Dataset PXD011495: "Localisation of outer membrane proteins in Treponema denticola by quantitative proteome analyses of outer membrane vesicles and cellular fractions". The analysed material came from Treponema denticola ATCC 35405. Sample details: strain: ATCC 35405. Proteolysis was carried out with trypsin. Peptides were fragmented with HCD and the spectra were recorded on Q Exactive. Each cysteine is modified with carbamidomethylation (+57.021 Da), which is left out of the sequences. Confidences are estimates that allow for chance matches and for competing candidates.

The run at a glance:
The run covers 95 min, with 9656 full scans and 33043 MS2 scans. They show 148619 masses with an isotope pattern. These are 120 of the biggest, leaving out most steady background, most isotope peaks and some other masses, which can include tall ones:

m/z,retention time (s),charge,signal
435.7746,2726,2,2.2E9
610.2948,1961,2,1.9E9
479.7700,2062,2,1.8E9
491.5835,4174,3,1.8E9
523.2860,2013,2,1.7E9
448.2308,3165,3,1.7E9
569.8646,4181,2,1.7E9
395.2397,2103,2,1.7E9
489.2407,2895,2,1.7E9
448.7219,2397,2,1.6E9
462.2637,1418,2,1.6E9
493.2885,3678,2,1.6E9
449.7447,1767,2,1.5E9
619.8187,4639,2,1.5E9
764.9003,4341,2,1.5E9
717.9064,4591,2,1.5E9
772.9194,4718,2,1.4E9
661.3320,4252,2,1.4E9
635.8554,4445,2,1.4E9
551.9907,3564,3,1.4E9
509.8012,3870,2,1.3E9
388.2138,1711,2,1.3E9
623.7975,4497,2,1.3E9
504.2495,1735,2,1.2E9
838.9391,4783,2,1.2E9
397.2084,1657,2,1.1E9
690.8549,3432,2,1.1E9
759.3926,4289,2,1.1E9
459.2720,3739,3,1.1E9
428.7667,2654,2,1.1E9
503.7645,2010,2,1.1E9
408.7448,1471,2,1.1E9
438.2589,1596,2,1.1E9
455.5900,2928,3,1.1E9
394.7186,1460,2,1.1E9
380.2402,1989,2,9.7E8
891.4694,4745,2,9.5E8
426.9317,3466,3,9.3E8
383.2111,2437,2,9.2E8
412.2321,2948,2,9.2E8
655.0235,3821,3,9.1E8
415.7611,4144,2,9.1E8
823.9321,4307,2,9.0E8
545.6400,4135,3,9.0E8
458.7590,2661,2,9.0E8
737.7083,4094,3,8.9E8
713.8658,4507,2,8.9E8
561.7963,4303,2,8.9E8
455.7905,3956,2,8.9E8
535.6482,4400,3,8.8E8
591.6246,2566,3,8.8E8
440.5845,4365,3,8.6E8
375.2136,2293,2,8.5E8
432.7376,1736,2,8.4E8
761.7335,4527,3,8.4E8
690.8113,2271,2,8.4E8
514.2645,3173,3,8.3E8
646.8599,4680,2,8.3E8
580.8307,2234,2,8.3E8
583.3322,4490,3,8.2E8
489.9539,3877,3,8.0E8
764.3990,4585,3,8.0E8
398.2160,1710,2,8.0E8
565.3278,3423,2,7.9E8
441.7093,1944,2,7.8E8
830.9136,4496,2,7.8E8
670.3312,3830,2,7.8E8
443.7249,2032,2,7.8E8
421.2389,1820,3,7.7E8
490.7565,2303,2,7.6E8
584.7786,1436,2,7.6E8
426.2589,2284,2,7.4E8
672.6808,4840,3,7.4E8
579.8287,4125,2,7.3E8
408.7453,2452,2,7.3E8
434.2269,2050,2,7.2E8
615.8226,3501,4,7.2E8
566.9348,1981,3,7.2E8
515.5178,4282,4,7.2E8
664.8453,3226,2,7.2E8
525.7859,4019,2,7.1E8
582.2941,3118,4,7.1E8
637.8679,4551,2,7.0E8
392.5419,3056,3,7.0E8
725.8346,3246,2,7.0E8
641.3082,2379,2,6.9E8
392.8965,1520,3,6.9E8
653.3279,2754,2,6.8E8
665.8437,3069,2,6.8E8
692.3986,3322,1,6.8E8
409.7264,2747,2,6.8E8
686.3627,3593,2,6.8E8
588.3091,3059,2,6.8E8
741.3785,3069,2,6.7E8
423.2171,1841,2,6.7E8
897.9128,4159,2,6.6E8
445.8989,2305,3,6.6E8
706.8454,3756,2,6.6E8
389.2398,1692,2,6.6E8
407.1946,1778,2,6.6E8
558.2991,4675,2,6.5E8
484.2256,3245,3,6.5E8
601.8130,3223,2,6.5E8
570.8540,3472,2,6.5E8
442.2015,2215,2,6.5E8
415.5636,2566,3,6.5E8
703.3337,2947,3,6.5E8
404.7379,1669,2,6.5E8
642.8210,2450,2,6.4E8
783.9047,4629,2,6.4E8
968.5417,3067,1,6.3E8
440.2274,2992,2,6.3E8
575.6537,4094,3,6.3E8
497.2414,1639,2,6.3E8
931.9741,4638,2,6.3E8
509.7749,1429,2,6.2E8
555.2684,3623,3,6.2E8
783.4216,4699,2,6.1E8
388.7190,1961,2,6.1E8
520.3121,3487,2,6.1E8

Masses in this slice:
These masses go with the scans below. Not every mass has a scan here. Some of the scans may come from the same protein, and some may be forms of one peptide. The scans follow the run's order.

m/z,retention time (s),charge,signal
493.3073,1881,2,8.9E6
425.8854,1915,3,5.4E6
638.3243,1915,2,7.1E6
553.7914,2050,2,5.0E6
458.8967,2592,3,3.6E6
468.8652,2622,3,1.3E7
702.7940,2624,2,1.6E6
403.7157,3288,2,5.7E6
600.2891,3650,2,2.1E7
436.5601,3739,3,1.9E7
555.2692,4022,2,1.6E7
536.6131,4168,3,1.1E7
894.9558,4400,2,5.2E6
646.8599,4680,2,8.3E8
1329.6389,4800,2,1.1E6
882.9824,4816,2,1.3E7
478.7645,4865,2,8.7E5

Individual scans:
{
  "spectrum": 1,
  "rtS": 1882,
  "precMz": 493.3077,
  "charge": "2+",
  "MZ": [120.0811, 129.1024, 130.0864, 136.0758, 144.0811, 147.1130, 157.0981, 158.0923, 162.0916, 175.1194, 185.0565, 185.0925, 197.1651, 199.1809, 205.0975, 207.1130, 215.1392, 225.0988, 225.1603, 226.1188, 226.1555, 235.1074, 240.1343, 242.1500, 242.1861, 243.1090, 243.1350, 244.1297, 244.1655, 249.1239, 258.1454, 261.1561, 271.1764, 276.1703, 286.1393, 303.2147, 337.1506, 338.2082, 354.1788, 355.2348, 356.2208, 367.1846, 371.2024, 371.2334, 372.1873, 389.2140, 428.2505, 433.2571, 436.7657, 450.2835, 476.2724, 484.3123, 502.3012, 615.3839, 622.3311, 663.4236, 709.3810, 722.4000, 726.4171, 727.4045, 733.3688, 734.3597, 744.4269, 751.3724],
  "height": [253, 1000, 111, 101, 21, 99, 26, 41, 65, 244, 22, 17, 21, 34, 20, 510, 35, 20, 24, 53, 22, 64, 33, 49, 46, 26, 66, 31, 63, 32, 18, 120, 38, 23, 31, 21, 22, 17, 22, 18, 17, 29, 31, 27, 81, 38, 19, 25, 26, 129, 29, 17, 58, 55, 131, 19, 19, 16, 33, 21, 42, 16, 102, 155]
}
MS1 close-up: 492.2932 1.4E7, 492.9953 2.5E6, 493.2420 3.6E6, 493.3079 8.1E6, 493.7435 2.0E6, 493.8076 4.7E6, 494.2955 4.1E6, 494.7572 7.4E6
Best match: LKELLQNK (very high, 99%)
From: Nucleoid-associated protein TDE_1548 (TDE_1548, Q73MG0)
Assignments:
ion	m/z
y(1)-H2O	129.1024
y(2)	261.1561
y(1)-NH3	130.0864
y(6)	744.4269
y(1)	147.1130
y(3)-NH3	372.1873
y(4)-NH3^2+	243.1350
y(4)	502.3012
y(5)	615.3839
b(2)	242.1861
y(3)	389.2140
y(6)-H2O	726.4171
y(2)-NH3	244.1297
y(3)-H2O	371.2024
b(3)	371.2334
y(7)^2+	436.7657
b(2)-NH3	225.1603
y(6)-NH3	727.4045
y(7)-NH3^2+	428.2505
int LLQ	355.2348
int ELL-H2O	338.2082
b(4)	484.3123
int ELL	356.2208

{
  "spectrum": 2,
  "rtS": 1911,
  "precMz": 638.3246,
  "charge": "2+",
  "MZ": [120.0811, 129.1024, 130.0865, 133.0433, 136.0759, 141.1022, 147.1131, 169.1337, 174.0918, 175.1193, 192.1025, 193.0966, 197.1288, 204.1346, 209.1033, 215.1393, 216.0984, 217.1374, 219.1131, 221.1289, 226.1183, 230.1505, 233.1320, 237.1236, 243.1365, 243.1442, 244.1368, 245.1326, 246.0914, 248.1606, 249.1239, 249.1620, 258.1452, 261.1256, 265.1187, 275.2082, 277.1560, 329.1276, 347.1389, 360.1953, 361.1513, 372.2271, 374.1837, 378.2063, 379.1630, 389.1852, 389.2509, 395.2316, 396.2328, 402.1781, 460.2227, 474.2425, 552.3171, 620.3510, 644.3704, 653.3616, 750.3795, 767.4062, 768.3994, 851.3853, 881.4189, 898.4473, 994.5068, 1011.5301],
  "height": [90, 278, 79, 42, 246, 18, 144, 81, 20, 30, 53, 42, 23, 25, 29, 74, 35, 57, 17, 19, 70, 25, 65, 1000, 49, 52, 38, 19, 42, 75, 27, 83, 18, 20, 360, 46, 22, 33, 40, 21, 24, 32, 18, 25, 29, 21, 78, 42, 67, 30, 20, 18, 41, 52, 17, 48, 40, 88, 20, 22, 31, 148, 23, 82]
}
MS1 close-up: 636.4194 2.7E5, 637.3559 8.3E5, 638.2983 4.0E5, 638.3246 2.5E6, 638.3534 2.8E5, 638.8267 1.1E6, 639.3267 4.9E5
Best match: TYIMNTYNKK (very high, 99%)
From: N-acetyltransferase domain-containing protein (TDE_1481, Q73MM7)
Assignments:
ion	m/z
a(2)	237.1236
b(2)	265.1187
y(1)-H2O	129.1024
immonium Y	136.0759
y(7)	898.4473
y(1)	147.1131
y(6)	767.4062
int YI-CO	249.1620
y(8)	1011.5301
y(1)-NH3	130.0865
y(3)	389.2509
int IM-CO	217.1374
int NK	243.1442
y(5)	653.3616
y(2)	275.2082
int MN	246.0914
y(4)	552.3171
y(6)-NH3	750.3795
int MNT	347.1389
int NT	216.0984
int MNT-H2O	329.1276
y(3)-NH3	372.2271
y(7)-NH3	881.4189
int NTY	379.1630
b(3)	378.2063
int NTY-H2O	361.1513
y(8)-NH3	994.5068
int YI	277.1560
b(3)-H2O	360.1953
int IMNT	460.2227
int IM	245.1326

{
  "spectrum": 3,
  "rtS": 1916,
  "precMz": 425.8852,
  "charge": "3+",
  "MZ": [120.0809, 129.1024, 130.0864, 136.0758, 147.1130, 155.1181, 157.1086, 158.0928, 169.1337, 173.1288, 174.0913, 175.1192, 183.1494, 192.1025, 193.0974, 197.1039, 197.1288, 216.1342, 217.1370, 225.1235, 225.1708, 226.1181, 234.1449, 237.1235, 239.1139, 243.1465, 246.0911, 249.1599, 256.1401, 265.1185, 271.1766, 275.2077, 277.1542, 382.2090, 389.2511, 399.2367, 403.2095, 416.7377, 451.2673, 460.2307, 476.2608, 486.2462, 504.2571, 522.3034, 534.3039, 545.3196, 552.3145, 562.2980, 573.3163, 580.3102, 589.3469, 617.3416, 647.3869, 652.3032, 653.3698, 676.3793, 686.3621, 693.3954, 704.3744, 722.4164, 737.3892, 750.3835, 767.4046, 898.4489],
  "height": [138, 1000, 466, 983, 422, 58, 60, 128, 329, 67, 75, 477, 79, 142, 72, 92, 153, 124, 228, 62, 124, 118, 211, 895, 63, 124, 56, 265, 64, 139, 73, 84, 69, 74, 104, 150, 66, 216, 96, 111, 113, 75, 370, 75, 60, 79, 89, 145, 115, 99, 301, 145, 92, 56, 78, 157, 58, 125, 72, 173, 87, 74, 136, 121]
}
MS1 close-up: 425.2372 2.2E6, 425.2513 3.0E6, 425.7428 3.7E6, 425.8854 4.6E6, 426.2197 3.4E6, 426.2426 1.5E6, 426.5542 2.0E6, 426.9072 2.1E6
Same neutral mass as scan 2, in a different charge state and at about the same time. Recurring here: that scan's b(2), y(1), y(2), y(3), y(4), y(6) and y(7).
Best match: TYIMNTYNKK (very high, 99%)
From: N-acetyltransferase domain-containing protein (TDE_1481, Q73MM7)
Assignments:
ion	m/z
y(1)-H2O	129.1024
immonium Y	136.0758
a(2)	237.1235
y(1)-NH3	130.0864
y(1)	147.1130
b(2)	265.1185
y(6)	767.4046
y(7)	898.4489
y(3)	389.2511
y(4)	552.3145
y(2)	275.2077
y(6)-NH3	750.3835
y(4)-H2O	534.3039

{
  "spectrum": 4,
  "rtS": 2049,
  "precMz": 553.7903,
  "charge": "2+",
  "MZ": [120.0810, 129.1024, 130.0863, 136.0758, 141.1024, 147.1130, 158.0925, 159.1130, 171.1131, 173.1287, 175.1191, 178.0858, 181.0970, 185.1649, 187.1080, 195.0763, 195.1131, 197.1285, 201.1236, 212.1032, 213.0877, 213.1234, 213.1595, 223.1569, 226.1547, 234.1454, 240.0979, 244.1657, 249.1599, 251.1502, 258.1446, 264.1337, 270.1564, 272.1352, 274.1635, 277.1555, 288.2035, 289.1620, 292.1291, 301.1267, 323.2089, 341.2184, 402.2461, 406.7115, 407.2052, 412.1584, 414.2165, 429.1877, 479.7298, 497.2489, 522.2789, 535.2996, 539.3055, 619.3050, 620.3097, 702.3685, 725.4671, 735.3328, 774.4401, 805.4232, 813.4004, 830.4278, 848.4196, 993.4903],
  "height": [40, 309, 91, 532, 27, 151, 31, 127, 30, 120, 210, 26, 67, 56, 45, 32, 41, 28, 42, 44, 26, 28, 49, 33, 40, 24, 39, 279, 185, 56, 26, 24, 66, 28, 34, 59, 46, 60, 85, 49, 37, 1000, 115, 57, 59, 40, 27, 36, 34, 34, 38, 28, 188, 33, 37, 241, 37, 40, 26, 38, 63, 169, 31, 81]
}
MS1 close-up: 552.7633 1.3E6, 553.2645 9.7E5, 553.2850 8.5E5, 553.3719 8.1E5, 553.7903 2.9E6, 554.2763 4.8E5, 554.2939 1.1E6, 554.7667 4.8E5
Best match: IYQYHLNR (very high, 99%)
From: N-acetyltransferase domain-containing protein (TDE_1481, Q73MM7)
Assignments:
ion	m/z
immonium Y	136.0758
y(5)	702.3685
y(1)	175.1191
y(4)	539.3055
a(2)	249.1599
y(6)	830.4278
y(3)	402.2461
y(7)	993.4903
y(4)^2+	270.1564
y(6)-NH3	813.4004
y(2)	289.1620
y(6)-NH3^2+	407.2052
b(2)	277.1555
y(4)-NH3	522.2789
int QYH	429.1877
y(7)^2+	497.2489
y(1)-NH3	158.0925
y(2)-NH3	272.1352
int YHL	414.2165

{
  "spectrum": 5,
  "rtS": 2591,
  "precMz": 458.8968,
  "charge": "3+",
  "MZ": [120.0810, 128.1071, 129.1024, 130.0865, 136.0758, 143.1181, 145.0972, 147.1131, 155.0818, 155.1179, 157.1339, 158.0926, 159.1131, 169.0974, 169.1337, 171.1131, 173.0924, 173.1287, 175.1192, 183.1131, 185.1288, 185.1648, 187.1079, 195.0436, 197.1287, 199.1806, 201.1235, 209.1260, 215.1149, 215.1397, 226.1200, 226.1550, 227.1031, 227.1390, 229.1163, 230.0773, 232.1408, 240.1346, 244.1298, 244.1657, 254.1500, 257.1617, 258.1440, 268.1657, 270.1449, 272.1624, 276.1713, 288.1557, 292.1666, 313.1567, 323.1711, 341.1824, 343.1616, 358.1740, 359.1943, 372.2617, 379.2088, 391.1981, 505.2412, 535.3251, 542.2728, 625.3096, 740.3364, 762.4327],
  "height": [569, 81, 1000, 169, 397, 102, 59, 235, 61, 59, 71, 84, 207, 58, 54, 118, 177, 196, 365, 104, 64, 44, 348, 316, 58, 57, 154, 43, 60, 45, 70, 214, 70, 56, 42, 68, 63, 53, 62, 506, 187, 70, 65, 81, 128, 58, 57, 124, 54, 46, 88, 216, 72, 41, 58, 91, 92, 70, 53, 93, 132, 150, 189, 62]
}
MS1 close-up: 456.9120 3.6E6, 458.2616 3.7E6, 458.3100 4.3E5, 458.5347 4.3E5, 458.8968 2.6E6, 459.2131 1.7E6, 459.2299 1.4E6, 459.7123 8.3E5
Best match: unassigned

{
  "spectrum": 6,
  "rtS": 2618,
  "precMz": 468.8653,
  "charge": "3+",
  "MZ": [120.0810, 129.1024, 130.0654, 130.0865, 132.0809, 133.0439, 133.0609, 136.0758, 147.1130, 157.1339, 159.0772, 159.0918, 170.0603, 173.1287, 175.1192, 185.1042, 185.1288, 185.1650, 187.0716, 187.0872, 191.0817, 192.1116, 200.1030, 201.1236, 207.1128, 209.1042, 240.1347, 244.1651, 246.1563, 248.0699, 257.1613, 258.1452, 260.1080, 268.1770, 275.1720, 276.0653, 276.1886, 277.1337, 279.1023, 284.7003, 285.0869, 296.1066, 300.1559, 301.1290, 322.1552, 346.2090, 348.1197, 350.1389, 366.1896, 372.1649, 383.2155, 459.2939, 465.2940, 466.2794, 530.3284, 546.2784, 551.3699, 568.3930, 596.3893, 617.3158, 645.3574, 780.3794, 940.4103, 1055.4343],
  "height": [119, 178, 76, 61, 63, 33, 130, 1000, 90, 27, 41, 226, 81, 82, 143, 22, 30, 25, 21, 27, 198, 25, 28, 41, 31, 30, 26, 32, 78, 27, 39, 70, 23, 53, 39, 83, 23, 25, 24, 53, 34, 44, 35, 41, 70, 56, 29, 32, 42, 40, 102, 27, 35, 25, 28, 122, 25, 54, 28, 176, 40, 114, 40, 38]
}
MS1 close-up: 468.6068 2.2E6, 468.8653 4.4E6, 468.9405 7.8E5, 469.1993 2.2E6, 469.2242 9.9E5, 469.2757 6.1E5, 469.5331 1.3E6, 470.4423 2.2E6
Best match: YWDCYAYHAR (very high, 98%)
From: N-acetyltransferase domain-containing protein (TDE_1481, Q73MM7)
Assignments:
ion	m/z
immonium Y	136.0758
immonium W	159.0918
y(5)	617.3158
y(1)	175.1192
y(4)	546.2784
y(6)	780.3794
y(3)	383.2155
int DC	276.0653
y(2)	246.1563
a(2)	322.1552
y(3)-NH3	366.1896
int YH	301.1290
y(7)	940.4103
int AYH	372.1649
y(8)	1055.4343
immonium C(cam)	133.0439
int HA	209.1042
int DC-CO	248.0699
y(3)^2+	192.1116
Probable co-eluting peptide: KRPTIYDALAQK (3+), giving y(1) 147.1130, y(2) 275.1720, y(3) 346.2090, y(4) 459.2939, y(5) 530.3284, b(5) 596.3893, y(6) 645.3574

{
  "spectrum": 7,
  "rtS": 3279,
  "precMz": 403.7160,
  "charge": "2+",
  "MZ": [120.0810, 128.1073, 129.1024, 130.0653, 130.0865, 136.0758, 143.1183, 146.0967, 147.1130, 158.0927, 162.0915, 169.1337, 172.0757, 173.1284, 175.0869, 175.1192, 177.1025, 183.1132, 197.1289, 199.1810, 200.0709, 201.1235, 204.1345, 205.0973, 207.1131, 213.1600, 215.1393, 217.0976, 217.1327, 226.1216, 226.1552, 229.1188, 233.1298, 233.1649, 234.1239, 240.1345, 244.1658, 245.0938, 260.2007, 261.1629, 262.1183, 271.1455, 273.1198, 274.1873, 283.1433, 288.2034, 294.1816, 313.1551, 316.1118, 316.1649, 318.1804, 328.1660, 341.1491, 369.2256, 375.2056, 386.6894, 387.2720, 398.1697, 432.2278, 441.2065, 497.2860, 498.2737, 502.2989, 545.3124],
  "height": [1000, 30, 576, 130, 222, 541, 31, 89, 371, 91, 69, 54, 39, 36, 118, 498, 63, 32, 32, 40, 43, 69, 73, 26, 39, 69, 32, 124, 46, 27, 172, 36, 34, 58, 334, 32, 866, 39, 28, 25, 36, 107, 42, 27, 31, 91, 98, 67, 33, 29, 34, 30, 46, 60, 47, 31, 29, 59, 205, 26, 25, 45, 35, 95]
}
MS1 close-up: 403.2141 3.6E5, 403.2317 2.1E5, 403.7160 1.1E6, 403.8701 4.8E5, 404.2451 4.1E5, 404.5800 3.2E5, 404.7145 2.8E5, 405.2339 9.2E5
Best match: NFLGMPK (high, 95%)
From: DUF2141 domain-containing protein (TDE_1661, Q73M49)
Assignments:
ion	m/z
immonium F	120.0810
y(2)	244.1658
y(1)-H2O	129.1024
y(1)	147.1130
a(2)	234.1239
y(1)-NH3	130.0865
b(4)	432.2278
y(2)-H2O	226.1552
y(5)	545.3124
b(3)	375.2056
b(2)-NH3	245.0938
b(2)	262.1183
int FLG	318.1804

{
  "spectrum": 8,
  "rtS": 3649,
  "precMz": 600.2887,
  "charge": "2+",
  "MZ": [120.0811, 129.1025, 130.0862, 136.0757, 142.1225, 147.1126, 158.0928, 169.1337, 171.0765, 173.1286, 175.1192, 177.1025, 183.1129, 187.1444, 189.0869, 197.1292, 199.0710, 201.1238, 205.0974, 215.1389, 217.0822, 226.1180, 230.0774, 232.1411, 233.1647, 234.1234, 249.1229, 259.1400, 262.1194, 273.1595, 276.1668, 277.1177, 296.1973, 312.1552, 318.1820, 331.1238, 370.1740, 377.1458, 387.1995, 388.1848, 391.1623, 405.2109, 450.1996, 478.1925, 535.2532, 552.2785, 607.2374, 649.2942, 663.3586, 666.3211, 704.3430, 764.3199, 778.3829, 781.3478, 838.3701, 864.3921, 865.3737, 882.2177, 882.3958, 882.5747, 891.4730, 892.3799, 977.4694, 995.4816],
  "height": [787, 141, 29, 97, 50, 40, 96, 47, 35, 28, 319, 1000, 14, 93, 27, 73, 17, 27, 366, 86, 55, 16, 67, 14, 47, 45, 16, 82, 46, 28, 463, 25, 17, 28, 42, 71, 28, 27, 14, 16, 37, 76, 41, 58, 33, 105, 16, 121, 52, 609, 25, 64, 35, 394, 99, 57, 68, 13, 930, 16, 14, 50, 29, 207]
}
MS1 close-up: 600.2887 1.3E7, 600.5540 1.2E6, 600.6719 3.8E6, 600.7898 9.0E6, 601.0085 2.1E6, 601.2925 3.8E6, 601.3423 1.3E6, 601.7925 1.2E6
Best match: GFITDNFETR (very high, 99%)
From: N-acetyltransferase domain-containing protein (TDE_1481, Q73MM7)
Assignments:
ion	m/z
a(2)	177.1025
y(7)	882.3958
immonium F	120.0811
y(5)	666.3211
y(2)	276.1668
y(6)	781.3478
b(2)	205.0974
y(1)	175.1192
y(8)	995.4816
y(5)-NH3	649.2942
y(4)	552.2785
y(1)-NH3	158.0928
int IT-CO	187.1444
int IT	215.1389
y(2)-NH3	259.1400
y(3)	405.2109
int IT-H2O	197.1292
int TDN	331.1238
y(7)-NH3	865.3737
int DN	230.0774
y(6)-NH3	764.3199
int TDNF	478.1925
y(7)-H2O	864.3921
int TD	217.0822
int NF	262.1194
int NF-CO	234.1234
b(3)	318.1820
int NFE	391.1623
y(4)-NH3	535.2532
y(8)-H2O	977.4694
int TD-CO	189.0869
int DNF	377.1458
int FE	277.1177
int TD-H2O	199.0710
y(3)-NH3	388.1848
int FE-CO	249.1229
y(3)-H2O	387.1995

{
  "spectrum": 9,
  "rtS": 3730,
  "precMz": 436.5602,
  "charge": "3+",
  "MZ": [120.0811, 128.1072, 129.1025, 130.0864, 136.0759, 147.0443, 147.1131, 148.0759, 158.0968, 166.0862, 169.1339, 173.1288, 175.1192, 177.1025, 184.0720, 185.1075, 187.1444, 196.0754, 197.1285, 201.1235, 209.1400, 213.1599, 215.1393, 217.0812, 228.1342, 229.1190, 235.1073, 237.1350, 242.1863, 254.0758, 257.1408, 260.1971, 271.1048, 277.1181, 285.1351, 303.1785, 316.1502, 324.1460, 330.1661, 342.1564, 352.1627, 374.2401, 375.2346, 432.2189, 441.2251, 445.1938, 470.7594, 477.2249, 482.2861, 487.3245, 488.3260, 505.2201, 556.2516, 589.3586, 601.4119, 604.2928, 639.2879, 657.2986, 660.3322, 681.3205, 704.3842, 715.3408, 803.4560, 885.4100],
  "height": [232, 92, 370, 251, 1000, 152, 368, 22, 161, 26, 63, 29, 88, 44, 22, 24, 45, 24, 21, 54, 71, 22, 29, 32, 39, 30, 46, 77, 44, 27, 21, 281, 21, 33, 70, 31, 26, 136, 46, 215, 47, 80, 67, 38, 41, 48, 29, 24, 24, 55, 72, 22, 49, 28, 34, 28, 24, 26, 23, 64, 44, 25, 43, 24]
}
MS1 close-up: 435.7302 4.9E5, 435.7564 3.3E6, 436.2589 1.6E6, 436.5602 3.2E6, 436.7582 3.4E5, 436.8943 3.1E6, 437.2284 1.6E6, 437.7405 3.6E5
Best match: YGFHVDTIDLK (very high, 99%)
From: N-acetyltransferase domain-containing protein (TDE_1481, Q73MM7)
Assignments:
ion	m/z
immonium Y	136.0759
y(1)-H2O	129.1025
y(1)	147.1131
y(2)	260.1971
y(1)-NH3	130.0864
immonium F	120.0811
int GFH	342.1564
int HV	237.1350
int HV-CO	209.1400
int FH	285.1351
int ID-CO	201.1235
int DTID	445.1938
int HVD	352.1627
int DTI	330.1661
int TI-CO	187.1444
y(2)-H2O	242.1863
y(6)	704.3842
y(7)	803.4560
int GFHV	441.2251
int DT	217.0812
int ID	229.1190
int TI	215.1393
y(8)^2+	470.7594
y(5)	589.3586
b(5)	604.2928
int VDT	316.1502
a(4)	477.2249
b(4)	505.2201
int FH-CO	257.1408
int TI-H2O	197.1285

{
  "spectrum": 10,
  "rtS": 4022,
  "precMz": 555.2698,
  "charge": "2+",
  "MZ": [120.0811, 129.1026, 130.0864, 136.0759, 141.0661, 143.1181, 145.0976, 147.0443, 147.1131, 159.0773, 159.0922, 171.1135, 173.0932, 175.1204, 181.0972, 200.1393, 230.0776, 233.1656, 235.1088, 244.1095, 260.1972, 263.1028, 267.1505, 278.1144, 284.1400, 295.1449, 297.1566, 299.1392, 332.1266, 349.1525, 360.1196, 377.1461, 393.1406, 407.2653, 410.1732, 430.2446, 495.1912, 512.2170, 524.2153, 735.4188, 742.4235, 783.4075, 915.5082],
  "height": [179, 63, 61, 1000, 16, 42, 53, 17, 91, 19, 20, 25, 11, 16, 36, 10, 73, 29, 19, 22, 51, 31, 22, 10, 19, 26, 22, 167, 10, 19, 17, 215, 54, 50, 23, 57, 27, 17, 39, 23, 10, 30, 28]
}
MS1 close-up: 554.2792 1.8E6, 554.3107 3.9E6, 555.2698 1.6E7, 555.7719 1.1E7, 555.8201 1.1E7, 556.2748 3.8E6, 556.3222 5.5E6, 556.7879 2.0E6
Best match: YYNDFFIK (high, 95%)
From: N-acetyltransferase domain-containing protein (TDE_1481, Q73MM7)
Assignments:
ion	m/z
immonium Y	136.0759
int NDF	377.1461
immonium F	120.0811
a(2)	299.1392
y(1)	147.1131
int ND	230.0776
y(1)-H2O	129.1026
y(1)-NH3	130.0864
int YND	393.1406
y(2)	260.1972
y(3)	407.2653
int NDFF	524.2153
int DF	263.1028
y(6)	783.4075
int FF	295.1449
int DFF	410.1732
int FF-CO	267.1505
int DF-CO	235.1088
int YN	278.1144

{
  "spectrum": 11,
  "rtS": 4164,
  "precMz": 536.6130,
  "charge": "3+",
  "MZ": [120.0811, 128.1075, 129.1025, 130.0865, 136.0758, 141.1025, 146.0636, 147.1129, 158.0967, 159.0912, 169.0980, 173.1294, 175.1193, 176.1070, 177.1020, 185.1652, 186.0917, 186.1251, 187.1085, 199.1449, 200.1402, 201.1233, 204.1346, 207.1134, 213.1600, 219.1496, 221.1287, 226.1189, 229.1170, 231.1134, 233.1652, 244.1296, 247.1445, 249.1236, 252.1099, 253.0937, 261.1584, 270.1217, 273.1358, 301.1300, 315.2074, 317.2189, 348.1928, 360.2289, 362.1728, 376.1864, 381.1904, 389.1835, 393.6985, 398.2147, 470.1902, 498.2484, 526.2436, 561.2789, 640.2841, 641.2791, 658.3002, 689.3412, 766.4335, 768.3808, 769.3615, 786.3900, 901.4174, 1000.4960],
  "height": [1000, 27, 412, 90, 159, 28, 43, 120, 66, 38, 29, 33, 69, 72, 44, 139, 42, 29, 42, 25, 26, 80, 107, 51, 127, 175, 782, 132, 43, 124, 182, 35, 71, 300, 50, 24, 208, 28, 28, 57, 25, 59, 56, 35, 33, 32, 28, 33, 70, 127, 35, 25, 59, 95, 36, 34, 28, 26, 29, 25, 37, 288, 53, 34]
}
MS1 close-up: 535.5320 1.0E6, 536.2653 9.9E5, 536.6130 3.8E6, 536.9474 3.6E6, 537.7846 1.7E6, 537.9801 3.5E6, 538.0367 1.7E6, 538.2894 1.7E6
Best match: TFVLFVDPQYHNK (very high, 99%)
From: N-acetyltransferase domain-containing protein (TDE_1481, Q73MM7)
Assignments:
ion	m/z
immonium F	120.0811
a(2)	221.1287
y(1)-H2O	129.1025
b(2)	249.1236
y(6)	786.3900
y(2)	261.1584
int FV-CO	219.1496
immonium Y	136.0758
int VL-CO	185.1652
int PQ	226.1189
y(3)	398.2147
int VL	213.1600
b(2)-H2O	231.1134
y(1)	147.1129
y(4)	561.2789
y(1)-NH3	130.0865
int FV	247.1445
y(6)^2+	393.6985
int PQYH	526.2436
int YH	301.1300
b(3)	348.1928
y(7)	901.4174
int HN	252.1099
y(6)-NH3	769.3615
int PQYHN	640.2841
y(2)-NH3	244.1296
int FVL	360.2289
int PQY	389.1835
int FVD	362.1728
y(3)-NH3	381.1904
int YH-CO	273.1358
y(5)	689.3412

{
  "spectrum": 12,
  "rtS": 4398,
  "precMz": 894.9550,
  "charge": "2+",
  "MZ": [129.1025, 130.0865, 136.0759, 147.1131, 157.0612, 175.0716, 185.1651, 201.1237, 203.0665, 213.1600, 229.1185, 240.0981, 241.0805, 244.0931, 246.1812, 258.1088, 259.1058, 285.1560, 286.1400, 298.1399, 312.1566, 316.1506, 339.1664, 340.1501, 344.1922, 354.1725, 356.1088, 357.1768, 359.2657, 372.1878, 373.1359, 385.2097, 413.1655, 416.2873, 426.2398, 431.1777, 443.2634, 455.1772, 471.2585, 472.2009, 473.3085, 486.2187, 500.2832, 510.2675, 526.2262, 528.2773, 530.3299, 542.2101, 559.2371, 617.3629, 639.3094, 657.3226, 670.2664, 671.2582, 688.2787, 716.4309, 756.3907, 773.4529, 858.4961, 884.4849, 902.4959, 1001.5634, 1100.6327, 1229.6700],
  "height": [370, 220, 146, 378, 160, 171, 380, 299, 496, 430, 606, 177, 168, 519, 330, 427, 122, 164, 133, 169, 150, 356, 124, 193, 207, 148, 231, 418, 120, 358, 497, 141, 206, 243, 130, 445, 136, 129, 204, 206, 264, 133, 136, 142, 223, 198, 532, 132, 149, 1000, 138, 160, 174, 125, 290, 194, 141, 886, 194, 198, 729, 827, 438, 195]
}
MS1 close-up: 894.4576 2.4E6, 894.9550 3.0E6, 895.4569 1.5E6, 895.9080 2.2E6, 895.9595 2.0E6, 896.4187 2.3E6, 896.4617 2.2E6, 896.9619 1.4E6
Best match: SDLDQEVVEGVSGGGLVK with an M+1 precursor (very high, 99%)
From: Nucleoid-associated protein TDE_1548 (TDE_1548, Q73MG0)
Assignments:
ion	m/z
y(7)	617.3629
y(9)	773.4529
y(11)	1001.5634
y(10)	902.4959
int DL	229.1185
y(6)	530.3299
int DQ	244.0931
int DQE	373.1359
b(2)	203.0665
b(4)	431.1777
y(12)	1100.6327
int LV	213.1600
int QE	258.1088
int LDQ	357.1768
int LV-CO	185.1651
y(1)	147.1131
y(1)-H2O	129.1025
b(3)	316.1506
y(2)	246.1812
int DL-CO	201.1237
b(6)	688.2787
y(5)	473.3085
y(4)	416.2873
y(1)-NH3	130.0865
int DLDQ	472.2009
b(4)-H2O	413.1655
y(10)-H2O	884.4849
y(13)	1229.6700
y(8)	716.4309
int QE-H2O	240.0981
b(6)-H2O	670.2664
a(2)	175.0716
b(3)-H2O	298.1399
int GGGL	285.1560
b(5)	559.2371
int VVEG	385.2097
int LDQE	486.2187
int VEG	286.1400
b(5)-NH3	542.2101
b(6)-NH3	671.2582
int SGGG	259.1058
y(3)	359.2657

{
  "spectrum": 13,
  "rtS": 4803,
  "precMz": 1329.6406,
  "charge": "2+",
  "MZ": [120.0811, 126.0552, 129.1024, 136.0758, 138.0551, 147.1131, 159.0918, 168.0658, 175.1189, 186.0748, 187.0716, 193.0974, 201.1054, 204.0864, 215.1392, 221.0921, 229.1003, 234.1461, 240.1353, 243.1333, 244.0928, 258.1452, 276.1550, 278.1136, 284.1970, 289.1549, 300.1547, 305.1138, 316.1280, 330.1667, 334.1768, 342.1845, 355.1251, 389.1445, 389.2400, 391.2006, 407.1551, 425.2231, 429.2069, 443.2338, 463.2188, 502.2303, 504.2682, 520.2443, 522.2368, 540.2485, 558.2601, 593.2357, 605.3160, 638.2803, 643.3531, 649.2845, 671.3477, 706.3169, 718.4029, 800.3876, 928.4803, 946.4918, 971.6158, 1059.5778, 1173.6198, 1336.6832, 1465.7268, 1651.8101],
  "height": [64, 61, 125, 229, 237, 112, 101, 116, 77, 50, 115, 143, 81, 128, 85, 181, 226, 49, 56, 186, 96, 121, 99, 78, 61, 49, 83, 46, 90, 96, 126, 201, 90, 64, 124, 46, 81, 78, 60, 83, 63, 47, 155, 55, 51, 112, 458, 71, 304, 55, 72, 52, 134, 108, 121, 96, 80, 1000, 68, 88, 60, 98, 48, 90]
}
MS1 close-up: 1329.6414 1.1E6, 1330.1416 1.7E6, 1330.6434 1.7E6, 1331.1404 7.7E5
Best match: GYLEGEGSTIWEYNIPMITDIEK (very high, 99%)
From: N-acetyltransferase domain-containing protein (TDE_1481, Q73MM7)
Assignments:
ion	m/z
y(8)	946.4918
int PMITD	558.2601
y(5)	605.3160
immonium Y	136.0758
int PM	229.1003
int IPM	342.1845
int LE	243.1333
b(2)	221.0921
y(4)	504.2682
a(2)	193.0974
int PMITDI	671.3477
b(3)	334.1768
y(1)-H2O	129.1024
y(3)	389.2400
y(2)-H2O	258.1452
y(6)	718.4029
int EG	187.0716
y(1)	147.1131
immonium W	159.0918
y(2)	276.1550
y(11)	1336.6832
int GEG	244.0928
int ITD	330.1667
y(13)	1651.8101
int WE	316.1280
y(9)	1059.5778
int TI	215.1392
int LEG	300.1547
int PMIT	443.2338
int EYN	407.1551
int PM-CO	201.1054
y(8)-H2O	928.4803
int YN	278.1136
int WEYN	593.2357
int EYN-H2O	389.1445
b(4)	463.2188
y(10)	1173.6198
b(5)	520.2443
b(6)	649.2845
y(12)	1465.7268
b(5)-H2O	502.2303
int YNI	391.2006

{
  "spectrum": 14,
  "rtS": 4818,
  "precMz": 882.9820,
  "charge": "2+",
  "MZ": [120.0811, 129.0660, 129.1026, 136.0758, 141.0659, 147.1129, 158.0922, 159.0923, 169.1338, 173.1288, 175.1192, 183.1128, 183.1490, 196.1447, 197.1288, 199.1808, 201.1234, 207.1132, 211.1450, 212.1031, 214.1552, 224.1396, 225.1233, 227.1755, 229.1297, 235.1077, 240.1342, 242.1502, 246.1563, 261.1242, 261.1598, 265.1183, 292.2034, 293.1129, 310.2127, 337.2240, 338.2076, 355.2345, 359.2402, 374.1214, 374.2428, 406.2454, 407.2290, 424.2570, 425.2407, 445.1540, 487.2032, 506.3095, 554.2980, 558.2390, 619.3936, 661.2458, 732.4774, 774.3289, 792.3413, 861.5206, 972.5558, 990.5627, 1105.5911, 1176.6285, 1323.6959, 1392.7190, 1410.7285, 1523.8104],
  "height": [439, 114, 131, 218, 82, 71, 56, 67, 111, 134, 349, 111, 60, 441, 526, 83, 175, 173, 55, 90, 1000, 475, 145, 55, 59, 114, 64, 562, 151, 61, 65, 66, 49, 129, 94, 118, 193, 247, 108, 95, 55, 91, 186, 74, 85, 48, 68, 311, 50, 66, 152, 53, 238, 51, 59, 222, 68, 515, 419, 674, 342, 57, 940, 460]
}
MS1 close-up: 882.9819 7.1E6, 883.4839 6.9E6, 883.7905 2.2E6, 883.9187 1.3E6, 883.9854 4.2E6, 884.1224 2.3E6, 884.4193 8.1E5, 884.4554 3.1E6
Best match: QLISFADEELIFIAR (very high, 99%)
From: N-acetyltransferase domain-containing protein (TDE_1481, Q73MM7)
Assignments:
ion	m/z
a(2)	214.1552
y(12)	1410.7285
y(10)	1176.6285
b(2)	242.1502
y(8)	990.5627
b(2)-H2O	224.1396
y(13)	1523.8104
immonium F	120.0811
y(9)	1105.5911
y(1)	175.1192
y(11)	1323.6959
y(4)	506.3095
b(3)	355.2345
y(6)	732.4774
y(7)	861.5206
b(3)-NH3	338.2076
int IS	201.1234
int SF-CO	207.1132
y(5)	619.3936
y(2)	246.1563
b(2)-NH3	225.1233
int IS-CO	173.1288
b(3)-H2O	337.2240
int SF	235.1077
int IS-H2O	183.1128
y(3)	359.2402
int DEE	374.1214
b(4)-NH3	425.2407
int LI-CO	199.1808
b(4)-H2O	424.2570
int DEEL	487.2032
y(8)-H2O	972.5558
int IF	261.1598
y(2)-NH3	229.1297
y(12)-H2O	1392.7190
y(1)-NH3	158.0922
int LIF	374.2428
int LI	227.1755
int ADEE	445.1540

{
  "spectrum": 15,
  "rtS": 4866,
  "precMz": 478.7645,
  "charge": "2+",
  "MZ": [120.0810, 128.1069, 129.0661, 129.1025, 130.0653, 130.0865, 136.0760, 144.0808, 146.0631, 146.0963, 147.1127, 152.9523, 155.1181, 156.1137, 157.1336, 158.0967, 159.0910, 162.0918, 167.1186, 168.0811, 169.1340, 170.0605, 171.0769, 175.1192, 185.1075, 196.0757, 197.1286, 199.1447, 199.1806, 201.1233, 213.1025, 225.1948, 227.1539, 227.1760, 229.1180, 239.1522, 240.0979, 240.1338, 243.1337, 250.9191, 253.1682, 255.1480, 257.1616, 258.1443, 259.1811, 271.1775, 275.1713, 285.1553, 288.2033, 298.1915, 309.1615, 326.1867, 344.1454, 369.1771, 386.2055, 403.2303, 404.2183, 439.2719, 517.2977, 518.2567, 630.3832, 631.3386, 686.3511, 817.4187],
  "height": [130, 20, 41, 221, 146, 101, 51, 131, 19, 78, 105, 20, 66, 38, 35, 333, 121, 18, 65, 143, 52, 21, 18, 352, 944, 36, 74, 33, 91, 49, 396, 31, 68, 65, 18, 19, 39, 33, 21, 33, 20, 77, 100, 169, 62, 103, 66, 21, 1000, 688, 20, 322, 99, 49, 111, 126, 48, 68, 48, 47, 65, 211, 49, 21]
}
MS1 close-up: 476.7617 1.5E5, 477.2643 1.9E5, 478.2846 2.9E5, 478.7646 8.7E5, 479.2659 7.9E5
Best match: none found

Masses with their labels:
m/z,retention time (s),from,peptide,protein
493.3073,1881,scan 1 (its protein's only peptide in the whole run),LKELLQNK,Nucleoid-associated protein TDE_1548 (Q73MG0) (rests on one peptide)
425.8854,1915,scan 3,TYIMNTYNKK,N-acetyltransferase domain-containing protein (Q73MM7)
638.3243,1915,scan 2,TYIMNTYNKK,N-acetyltransferase domain-containing protein (Q73MM7)
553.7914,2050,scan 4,IYQYHLNR,N-acetyltransferase domain-containing protein (Q73MM7)
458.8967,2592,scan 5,not assigned,-
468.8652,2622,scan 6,YWDCYAYHAR,N-acetyltransferase domain-containing protein (Q73MM7)
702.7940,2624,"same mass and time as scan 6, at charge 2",YWDCYAYHAR,N-acetyltransferase domain-containing protein (Q73MM7)
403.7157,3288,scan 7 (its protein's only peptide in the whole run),NFLGMPK,DUF2141 domain-containing protein (Q73M49) (rests on one peptide)
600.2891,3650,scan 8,GFITDNFETR,N-acetyltransferase domain-containing protein (Q73MM7)
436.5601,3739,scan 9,YGFHVDTIDLK,N-acetyltransferase domain-containing protein (Q73MM7)
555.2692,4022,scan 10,YYNDFFIK,N-acetyltransferase domain-containing protein (Q73MM7)
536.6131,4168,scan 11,TFVLFVDPQYHNK,N-acetyltransferase domain-containing protein (Q73MM7)
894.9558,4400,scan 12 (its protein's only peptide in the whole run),SDLDQEVVEGVSGGGLVK with an M+1 precursor,Nucleoid-associated protein TDE_1548 (Q73MG0) (rests on one peptide)
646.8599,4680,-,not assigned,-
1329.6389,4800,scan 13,GYLEGEGSTIWEYNIPMITDIEK,N-acetyltransferase domain-containing protein (Q73MM7)
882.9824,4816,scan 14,QLISFADEELIFIAR,N-acetyltransferase domain-containing protein (Q73MM7)
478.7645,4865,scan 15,not assigned,-

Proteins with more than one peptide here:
- Scans 1 and 12: 2 peptides of Nucleoid-associated protein TDE_1548 (TDE_1548, Q73MG0). These scans cover residues 16-33 and 75-82 of its 95 residues.
- Scans 2, 3, 4, 6, 8, 9, 10, 11, 13 and 14: 9 peptides of N-acetyltransferase domain-containing protein (TDE_1481, Q73MM7). These scans cover residues 136-163, 169-178, 198-208, 247-261, 308-320, 338-360 and 371-378 of its 378 residues.